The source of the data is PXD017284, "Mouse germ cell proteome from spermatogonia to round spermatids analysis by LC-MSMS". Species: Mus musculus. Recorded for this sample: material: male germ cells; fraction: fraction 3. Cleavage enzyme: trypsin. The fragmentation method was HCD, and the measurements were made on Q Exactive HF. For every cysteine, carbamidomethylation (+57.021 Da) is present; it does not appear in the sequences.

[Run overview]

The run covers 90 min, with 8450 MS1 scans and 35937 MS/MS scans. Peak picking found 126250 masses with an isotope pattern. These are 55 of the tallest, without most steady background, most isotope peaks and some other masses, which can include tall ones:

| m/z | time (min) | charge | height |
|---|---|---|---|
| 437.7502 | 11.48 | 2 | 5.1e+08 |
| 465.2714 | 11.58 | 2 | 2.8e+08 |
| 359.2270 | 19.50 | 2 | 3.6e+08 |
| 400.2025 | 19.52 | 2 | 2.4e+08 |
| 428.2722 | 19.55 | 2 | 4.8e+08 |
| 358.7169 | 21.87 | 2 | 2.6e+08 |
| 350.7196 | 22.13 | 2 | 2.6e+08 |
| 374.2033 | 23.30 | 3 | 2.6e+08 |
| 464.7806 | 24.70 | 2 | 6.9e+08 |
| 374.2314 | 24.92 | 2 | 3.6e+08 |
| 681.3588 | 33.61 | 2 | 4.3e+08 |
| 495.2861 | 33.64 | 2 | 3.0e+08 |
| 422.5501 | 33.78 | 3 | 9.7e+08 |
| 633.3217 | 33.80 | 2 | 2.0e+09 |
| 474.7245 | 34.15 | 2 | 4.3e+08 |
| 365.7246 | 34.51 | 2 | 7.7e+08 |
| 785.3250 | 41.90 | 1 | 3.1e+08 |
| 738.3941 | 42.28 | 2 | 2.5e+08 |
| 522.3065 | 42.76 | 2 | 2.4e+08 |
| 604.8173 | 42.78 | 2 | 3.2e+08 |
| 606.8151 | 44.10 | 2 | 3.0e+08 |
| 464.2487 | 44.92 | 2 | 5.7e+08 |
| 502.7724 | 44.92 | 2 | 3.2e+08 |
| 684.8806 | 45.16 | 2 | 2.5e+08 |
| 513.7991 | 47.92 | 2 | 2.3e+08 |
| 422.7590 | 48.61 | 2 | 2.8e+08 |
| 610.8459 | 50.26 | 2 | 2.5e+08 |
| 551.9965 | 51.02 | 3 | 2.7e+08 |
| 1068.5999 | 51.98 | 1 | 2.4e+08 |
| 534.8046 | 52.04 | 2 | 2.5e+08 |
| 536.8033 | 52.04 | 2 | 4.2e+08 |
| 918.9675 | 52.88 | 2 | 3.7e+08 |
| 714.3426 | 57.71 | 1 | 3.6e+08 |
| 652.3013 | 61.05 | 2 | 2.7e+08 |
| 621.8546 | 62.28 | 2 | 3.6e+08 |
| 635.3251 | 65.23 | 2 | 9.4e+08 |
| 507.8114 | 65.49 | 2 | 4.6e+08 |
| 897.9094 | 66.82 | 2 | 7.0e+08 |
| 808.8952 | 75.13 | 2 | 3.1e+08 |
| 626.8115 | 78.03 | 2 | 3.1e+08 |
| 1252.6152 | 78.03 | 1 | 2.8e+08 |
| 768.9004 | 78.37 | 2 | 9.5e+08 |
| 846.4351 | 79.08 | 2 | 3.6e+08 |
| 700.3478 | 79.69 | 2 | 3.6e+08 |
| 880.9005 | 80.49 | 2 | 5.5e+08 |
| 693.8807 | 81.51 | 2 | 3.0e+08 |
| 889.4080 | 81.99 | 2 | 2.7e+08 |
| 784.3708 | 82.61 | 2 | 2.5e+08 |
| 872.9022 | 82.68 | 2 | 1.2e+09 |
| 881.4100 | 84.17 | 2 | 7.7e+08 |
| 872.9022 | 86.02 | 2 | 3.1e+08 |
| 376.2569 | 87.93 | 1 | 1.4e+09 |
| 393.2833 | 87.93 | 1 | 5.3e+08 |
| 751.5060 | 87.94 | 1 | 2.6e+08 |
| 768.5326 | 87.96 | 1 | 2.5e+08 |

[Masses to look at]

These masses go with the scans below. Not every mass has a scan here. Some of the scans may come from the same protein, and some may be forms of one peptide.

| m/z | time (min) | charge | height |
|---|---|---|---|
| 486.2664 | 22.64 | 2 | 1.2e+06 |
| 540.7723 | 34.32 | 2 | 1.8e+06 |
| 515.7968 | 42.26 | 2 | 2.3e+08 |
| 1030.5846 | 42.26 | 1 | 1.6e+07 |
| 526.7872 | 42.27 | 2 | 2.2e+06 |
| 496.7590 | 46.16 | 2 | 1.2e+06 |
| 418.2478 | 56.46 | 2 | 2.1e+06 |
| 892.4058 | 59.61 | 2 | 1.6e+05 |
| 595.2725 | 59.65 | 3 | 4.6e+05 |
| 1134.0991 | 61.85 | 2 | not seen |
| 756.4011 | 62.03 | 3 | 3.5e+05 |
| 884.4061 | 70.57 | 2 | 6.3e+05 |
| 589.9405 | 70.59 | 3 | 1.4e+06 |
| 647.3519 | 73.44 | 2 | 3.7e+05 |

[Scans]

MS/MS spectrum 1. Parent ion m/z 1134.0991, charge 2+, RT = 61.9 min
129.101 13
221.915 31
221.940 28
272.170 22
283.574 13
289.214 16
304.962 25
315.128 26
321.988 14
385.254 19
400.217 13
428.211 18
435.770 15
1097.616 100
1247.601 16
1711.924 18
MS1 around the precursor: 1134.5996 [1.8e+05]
Peak labels: y2 +PR 272.170, y3 +L 385.254, y10 1097.616, y16 1711.924, b3 +AEN 315.128, b4 +I 428.211, a4 400.217
Peptide: AENIQSGTLQQPTSQVSLLPR (fairly high)
Protein: Kelch-like protein 11 (Klhl11, Q8CE33)

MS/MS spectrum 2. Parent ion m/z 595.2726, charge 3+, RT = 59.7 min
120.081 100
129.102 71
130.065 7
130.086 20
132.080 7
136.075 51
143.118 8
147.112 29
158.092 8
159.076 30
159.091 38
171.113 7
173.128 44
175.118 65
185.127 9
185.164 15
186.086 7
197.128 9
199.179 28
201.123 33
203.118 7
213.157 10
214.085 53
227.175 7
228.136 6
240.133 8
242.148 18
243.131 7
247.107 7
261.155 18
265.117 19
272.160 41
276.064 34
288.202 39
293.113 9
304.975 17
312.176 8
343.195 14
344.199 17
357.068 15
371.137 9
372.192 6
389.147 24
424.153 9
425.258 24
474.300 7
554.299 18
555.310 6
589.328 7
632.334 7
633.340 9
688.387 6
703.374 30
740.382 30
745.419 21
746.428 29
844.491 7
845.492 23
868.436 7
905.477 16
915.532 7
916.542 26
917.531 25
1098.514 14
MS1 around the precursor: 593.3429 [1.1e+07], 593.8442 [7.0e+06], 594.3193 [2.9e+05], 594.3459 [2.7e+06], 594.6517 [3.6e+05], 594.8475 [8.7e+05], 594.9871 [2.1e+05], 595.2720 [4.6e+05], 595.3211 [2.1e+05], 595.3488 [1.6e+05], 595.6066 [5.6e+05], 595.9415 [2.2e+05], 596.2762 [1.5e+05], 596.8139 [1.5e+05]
Peak labels: y1 +R 175.118, y2 +H 312.176, y3 +L 425.258, y4 +E 554.299, y5 +W 740.382, y6 +Q 868.436, y8 +TE 1098.514, b3 +FM[Oxidation]E 424.153, y1-NH3 158.092, immonium F 120.081, immonium Y 136.075, immonium W 159.091
Peptide: FM[Oxidation]EYVTEQWELHR (high)
Protein: Protein regulator of cytokinesis 1 (Prc1, Q99K43)

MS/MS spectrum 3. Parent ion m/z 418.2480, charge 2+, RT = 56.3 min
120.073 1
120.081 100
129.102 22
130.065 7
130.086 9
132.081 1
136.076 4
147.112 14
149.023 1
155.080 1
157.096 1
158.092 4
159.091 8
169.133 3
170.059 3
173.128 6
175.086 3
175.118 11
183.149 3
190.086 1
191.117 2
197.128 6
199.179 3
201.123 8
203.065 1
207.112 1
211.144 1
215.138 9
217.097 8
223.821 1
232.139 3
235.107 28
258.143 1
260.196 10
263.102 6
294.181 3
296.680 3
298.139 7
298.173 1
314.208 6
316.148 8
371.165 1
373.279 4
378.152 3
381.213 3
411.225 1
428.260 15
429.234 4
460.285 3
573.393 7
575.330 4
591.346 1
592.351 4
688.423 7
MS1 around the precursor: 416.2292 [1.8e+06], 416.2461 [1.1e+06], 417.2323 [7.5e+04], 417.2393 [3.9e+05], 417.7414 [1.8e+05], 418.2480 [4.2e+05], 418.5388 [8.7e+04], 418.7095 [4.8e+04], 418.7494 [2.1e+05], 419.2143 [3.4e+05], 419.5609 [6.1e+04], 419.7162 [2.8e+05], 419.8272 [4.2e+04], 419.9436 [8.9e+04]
Peak labels: y1 +K 147.112, y2 +L 260.196, y3 +L 373.279, y5 +SL 573.393, y6 +D 688.423, b2 +FD 263.102, y1-H2O 129.102, y1-NH3 130.086, a2 235.107, internal SL-CO 173.128, internal SL 201.123, internal DS 203.065, internal DSL-H2O 298.139, internal SLL 314.208, internal DSL 316.148, internal DSLL 429.234, immonium F 120.081
Peptide: FDSLLLK (high)
Protein: Zinc finger CCCH-type with G patch domain-containing protein (Zgpat, Q8VDM1)

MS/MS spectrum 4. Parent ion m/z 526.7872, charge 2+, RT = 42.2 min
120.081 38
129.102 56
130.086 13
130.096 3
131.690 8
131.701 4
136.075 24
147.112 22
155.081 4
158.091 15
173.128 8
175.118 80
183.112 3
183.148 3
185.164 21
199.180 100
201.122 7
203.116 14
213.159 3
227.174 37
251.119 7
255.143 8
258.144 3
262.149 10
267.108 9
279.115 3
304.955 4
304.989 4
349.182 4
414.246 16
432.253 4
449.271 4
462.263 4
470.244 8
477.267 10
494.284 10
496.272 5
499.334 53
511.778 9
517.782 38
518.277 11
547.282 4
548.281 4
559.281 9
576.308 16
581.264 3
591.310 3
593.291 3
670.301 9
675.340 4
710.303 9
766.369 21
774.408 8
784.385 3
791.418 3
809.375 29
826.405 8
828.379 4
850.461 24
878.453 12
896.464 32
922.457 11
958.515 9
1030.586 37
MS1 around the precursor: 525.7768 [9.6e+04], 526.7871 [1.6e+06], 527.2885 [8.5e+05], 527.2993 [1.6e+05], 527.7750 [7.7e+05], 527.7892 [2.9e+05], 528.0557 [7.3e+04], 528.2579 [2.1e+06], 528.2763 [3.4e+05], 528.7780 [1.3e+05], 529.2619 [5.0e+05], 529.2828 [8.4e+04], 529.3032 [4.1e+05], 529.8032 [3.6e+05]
Peak labels: y1 +R 175.118, y2 +S 262.149, y3 +S 349.182, y4 +L 462.263, y5 +N 576.308, y7 +VE[Cation:Na] 826.405, y8++ +I 470.244, b2 +LI 227.174, b4 +VE[Cation:Na] 477.267, b5 +N 591.310, b7 +LS 791.418, b8 +S 878.453, y1-NH3 158.091, y5-NH3 559.281, y6-NH3 710.303, y7-NH3 809.375, y8-NH3 922.457, b7-NH3 774.408, a2 199.180, a4 449.271, a8 850.461, prec-H2O++ 517.782, prec-NH3++ 518.277, internal LS-CO 173.128, internal LS-H2O 183.112, internal IV-CO 185.164, internal LS 201.122, internal IV 213.159
Peptide: LIVENLSSR, carrying a sodium ion in place of a proton (+21.982 Da) at an undetermined site (fairly high)
Protein: Serine/arginine-rich splicing factor 6 (Srsf6, Q3TWW8) (or a close relative)

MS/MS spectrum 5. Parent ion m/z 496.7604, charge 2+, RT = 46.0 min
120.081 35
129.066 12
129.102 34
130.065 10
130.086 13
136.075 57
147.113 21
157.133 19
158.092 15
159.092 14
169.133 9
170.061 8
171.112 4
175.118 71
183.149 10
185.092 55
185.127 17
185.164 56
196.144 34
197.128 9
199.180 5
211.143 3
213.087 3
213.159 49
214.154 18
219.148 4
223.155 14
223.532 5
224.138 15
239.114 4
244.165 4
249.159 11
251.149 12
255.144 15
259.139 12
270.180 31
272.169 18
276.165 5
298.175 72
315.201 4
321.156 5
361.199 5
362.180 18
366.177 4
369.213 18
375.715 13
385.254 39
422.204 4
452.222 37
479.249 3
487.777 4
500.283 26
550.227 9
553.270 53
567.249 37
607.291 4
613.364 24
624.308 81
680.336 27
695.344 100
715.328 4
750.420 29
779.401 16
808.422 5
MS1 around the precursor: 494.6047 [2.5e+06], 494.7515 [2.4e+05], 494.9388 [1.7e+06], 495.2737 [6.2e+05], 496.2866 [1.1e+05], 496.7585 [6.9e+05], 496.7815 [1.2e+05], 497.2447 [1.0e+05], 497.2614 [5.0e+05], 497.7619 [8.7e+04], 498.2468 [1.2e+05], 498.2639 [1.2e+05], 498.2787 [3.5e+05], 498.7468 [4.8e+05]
Peak labels: y1 +R 175.118, y2 +T 276.165, y5 +GGY 553.270, y6 +A 624.308, y7 +A 695.344, y8 +L 808.422, b2 +[Acetyl]-AA 185.092, b3 +L 298.175, b4 +A 369.213, y1-NH3 158.092, y2-NH3 259.139, y3-NH3 422.204, a3 270.180, internal AG 129.066, internal AL-CO 157.133, internal AL 185.127, immonium Y 136.075
Peptide: [Acetyl]-AALAAGGYTR (high)
Protein: WD repeat-containing protein 62 (Wdr62, Q3U3T8)

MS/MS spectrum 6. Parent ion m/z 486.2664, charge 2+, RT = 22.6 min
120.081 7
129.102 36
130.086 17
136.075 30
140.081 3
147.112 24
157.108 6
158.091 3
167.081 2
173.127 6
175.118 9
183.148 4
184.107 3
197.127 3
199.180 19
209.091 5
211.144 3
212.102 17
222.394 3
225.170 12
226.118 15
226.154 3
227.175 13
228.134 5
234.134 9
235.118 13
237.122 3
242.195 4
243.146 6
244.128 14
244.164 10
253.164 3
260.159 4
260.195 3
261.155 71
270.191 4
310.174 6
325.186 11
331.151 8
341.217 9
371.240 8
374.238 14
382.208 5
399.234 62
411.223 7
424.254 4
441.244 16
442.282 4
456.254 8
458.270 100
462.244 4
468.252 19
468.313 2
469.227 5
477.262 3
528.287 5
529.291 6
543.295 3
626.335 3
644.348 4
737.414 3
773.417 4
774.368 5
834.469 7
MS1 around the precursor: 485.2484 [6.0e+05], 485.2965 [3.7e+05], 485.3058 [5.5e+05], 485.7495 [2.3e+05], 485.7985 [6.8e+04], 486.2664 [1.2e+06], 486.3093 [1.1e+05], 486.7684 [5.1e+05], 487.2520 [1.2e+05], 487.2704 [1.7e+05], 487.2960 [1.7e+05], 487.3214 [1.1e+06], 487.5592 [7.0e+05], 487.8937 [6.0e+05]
Peak labels: y1 +K 147.112, y2 +Y 310.174, y3 +T 411.223, y6 +NIV 737.414, y7 +P 834.469, b2 +HP 235.118, b4 +NI 462.244, y1-H2O 129.102, y1-NH3 130.086, b3-H2O 331.151, b6-H2O 644.348, prec-H2O++ 477.262, immonium Y 136.075
Peptide: HPNIVTYK (high)
Protein: Serine/threonine-protein kinase Nek4 (Nek4, Q9Z1J2)

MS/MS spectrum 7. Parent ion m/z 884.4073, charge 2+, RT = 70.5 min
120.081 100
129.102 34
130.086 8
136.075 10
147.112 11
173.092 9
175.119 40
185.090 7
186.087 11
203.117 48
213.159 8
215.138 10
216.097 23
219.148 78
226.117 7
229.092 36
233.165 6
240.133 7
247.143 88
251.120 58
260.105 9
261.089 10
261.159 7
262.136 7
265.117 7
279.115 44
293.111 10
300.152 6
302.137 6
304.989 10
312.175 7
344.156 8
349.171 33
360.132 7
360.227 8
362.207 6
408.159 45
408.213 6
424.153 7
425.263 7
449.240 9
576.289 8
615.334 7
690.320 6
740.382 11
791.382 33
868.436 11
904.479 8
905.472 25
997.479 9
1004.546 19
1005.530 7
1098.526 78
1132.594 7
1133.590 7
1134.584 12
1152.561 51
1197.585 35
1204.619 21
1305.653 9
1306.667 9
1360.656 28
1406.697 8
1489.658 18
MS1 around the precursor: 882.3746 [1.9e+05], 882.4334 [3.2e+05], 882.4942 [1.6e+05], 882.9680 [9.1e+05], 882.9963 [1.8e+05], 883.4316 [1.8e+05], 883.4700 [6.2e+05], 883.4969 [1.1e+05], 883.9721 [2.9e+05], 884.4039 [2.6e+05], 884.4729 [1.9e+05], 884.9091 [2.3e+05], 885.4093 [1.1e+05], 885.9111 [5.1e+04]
Against scan 2, the neutral mass is about 16.00 Da lighter. Shared peaks include that scan's y1, y2, y3, y5, y6 and y8. Shifted by that mass: that scan's b3 to 408.159.
Peak labels: y1 +R 175.119, y2 +H 312.175, y3 +L 425.263, y5 +WE 740.382, y6 +Q 868.436, y7 +E 997.479, y8 +T 1098.526, y9 +V 1197.585, y10 +Y 1360.656, b2 +FM 279.115, b3 +E 408.159, a2 251.120, internal MEY 424.153, immonium F 120.081, immonium Y 136.075
Peptide: FMEYVTEQWELHR (high)
Protein: Protein regulator of cytokinesis 1 (Prc1, Q99K43)

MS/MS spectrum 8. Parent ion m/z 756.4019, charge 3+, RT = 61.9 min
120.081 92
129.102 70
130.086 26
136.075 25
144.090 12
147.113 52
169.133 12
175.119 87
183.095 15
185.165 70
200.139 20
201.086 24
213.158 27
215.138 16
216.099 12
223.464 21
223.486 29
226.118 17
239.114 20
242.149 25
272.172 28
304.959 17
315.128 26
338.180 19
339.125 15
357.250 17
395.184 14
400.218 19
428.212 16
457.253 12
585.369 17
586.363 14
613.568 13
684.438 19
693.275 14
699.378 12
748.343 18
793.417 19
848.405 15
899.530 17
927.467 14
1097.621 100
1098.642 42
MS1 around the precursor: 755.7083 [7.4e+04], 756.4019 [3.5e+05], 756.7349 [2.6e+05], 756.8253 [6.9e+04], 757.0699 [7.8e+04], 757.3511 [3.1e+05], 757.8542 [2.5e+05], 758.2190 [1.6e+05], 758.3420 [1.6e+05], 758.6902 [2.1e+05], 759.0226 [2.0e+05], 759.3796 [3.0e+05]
The same neutral mass as scan 1, in a different charge state and at about the same time. Recurring here: that scan's b3, b4, y2 and y10.
Peak labels: y1 +R 175.119, y2 +P 272.172, y5 +SLL 585.369, y6 +V 684.438, y8 +SQ 899.530, y10 +PT 1097.621, b2 +AE 201.086, b3 +N 315.128, b4 +I 428.212, a4 400.218
Peptide: AENIQSGTLQQPTSQVSLLPR (fairly high)
Protein: Kelch-like protein 11 (Klhl11, Q8CE33)

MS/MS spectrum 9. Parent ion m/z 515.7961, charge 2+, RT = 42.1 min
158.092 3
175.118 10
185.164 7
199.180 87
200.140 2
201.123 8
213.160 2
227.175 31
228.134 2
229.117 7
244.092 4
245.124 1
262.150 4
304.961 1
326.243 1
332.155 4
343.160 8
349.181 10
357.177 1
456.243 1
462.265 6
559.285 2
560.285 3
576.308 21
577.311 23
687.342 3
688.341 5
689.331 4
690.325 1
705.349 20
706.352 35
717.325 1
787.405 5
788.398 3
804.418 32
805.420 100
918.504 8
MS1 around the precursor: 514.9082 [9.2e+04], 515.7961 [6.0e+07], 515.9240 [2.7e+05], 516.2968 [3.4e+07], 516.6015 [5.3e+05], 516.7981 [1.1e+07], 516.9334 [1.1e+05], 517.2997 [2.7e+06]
Against scan 4, the neutral mass is about 21.98 Da lighter. The peaks in common include scan 4's b2, y1, y2, y3, y4 and y5. Shifted by that mass: scan 4's y7 to 804.418.
Peak labels: y1 +R 175.118, y2 +S 262.150, y3 +S 349.181, y4 +L 462.265, y5 +N 576.308, y6 +E 705.349, y7 +V 804.418, b2 +LI 227.175, b3 +V 326.243, y1-NH3 158.092, y2-NH3 245.124, y3-NH3 332.155, y5-NH3 559.285, y6-H2O 687.342, a2 199.180, internal IV-CO 185.164, internal NL-CO 200.140, internal LS 201.123, internal IV 213.160, internal NL 228.134, internal VE 229.117, internal EN 244.092, internal VEN 343.160, internal ENL 357.177, internal IVEN 456.243
Peptide: LIVENLSSR (high)
Protein: Serine/arginine-rich splicing factor 6 (Srsf6, Q3TWW8) (or a close relative)

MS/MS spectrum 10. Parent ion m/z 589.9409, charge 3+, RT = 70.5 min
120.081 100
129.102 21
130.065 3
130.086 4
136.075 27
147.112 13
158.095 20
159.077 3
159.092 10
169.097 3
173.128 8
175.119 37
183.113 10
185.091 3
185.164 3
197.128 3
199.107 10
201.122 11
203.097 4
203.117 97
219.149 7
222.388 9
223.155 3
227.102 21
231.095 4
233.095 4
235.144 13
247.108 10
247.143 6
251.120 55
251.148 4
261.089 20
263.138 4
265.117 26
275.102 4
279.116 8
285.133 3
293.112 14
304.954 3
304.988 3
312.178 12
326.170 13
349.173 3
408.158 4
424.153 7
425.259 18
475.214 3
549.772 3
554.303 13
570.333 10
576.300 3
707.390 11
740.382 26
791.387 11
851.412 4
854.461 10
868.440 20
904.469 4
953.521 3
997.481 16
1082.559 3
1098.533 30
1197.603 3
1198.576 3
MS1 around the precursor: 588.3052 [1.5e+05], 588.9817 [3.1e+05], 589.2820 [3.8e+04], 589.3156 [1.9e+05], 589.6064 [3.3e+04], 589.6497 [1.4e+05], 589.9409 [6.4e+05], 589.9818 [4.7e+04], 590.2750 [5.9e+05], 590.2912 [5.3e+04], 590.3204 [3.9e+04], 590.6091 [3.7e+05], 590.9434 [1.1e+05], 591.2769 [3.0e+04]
Same neutral mass as scan 7, at another charge and at about the same time. Recurring here: scan 7's y1, y2, y3, y5, y6, y7, y8 and y9.
Peak labels: y1 +R 175.119, y2 +H 312.178, y3 +L 425.259, y4 +E 554.303, y5 +W 740.382, y6 +Q 868.440, y7 +E 997.481, y8 +T 1098.533, y8++ 549.772, y9 +V 1197.603, b2 +FM 279.116, b3 +E 408.158, y6-NH3 851.412, a2 251.120, internal VT-CO 173.128, internal VT-H2O 183.113, internal VT 201.122, internal LH-CO 223.155, internal ME-CO 233.095, internal YV-CO 235.144, internal LH 251.148, internal ME 261.089, internal YV 263.138, internal EY-CO 265.117, internal EY-H2O 275.102, internal EY 293.112, internal MEY 424.153, immonium F 120.081, immonium Y 136.075, immonium W 159.092
Peptide: FMEYVTEQWELHR (high)
Protein: Protein regulator of cytokinesis 1 (Prc1, Q99K43)
Apparently also in the isolation window: VFLTTAEVISQQVSDK (3+, m/z 588.98): y1 147.112, b2 247.143, y3 349.173, y5 576.300, y7 791.387, y8 904.469

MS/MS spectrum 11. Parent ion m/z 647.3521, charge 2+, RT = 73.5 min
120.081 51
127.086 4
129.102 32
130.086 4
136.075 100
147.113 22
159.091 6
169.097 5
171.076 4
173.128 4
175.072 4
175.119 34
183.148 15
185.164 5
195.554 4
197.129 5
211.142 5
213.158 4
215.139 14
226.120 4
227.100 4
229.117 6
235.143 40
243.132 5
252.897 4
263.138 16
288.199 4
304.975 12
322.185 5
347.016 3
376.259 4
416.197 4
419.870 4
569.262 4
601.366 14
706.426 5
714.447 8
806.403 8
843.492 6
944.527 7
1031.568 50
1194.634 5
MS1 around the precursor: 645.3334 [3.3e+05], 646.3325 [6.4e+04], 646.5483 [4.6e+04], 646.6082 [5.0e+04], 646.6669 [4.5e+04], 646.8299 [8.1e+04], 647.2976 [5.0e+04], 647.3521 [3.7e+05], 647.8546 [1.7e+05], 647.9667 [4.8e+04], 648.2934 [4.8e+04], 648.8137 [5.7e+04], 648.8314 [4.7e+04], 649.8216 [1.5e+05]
Peak labels: y1 +R 175.119, y2 +I 288.199, y5 +AEL 601.366, y6 +L 714.447, y7 +E 843.492, y8 +T 944.527, y9 +S 1031.568, y10 +Y 1194.634, b2 +VY 263.138, a2 235.143, internal EL-CO 215.139, internal EL 243.132, immonium Y 136.075
Peptide: VYSTELAELIR (high)
Protein: Serine/threonine-protein kinase Nek4 (Nek4, Q9Z1J2)

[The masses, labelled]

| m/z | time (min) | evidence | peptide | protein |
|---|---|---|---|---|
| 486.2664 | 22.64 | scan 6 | HPNIVTYK | Nek4 |
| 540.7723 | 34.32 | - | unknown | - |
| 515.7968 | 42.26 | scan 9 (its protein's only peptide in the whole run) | LIVENLSSR | Srsf6 (or a close relative) (rests on one peptide) |
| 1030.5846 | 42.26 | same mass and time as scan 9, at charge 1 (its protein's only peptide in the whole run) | LIVENLSSR | Srsf6 (or a close relative) (rests on one peptide) |
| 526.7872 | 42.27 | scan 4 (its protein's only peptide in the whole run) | LIVENLSSR plus a sodium ion in place of a proton (+21.982 Da), site not determined | Srsf6 (or a close relative) (rests on one peptide) |
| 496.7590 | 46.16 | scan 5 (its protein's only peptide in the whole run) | [Acetyl]-AALAAGGYTR | Wdr62 (rests on one peptide) |
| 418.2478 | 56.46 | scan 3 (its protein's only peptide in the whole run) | FDSLLLK | Zgpat (rests on one peptide) |
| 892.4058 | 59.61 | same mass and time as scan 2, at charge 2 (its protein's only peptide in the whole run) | FM[Oxidation]EYVTEQWELHR | Prc1 (rests on one peptide) |
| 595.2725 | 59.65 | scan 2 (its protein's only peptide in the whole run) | FM[Oxidation]EYVTEQWELHR | Prc1 (rests on one peptide) |
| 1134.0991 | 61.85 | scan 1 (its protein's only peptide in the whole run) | AENIQSGTLQQPTSQVSLLPR | Klhl11 (rests on one peptide) |
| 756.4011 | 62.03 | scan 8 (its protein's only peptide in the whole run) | AENIQSGTLQQPTSQVSLLPR | Klhl11 (rests on one peptide) |
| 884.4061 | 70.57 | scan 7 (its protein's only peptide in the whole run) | FMEYVTEQWELHR | Prc1 (rests on one peptide) |
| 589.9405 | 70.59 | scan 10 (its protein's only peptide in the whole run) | FMEYVTEQWELHR | Prc1 (rests on one peptide) |
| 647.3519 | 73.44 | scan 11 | VYSTELAELIR | Nek4 |

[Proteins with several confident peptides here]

- Scans 6 and 11: 2 peptides of Serine/threonine-protein kinase Nek4 (Nek4, Q9Z1J2). These scans cover residues 62-69 and 229-239 of its 792 residues.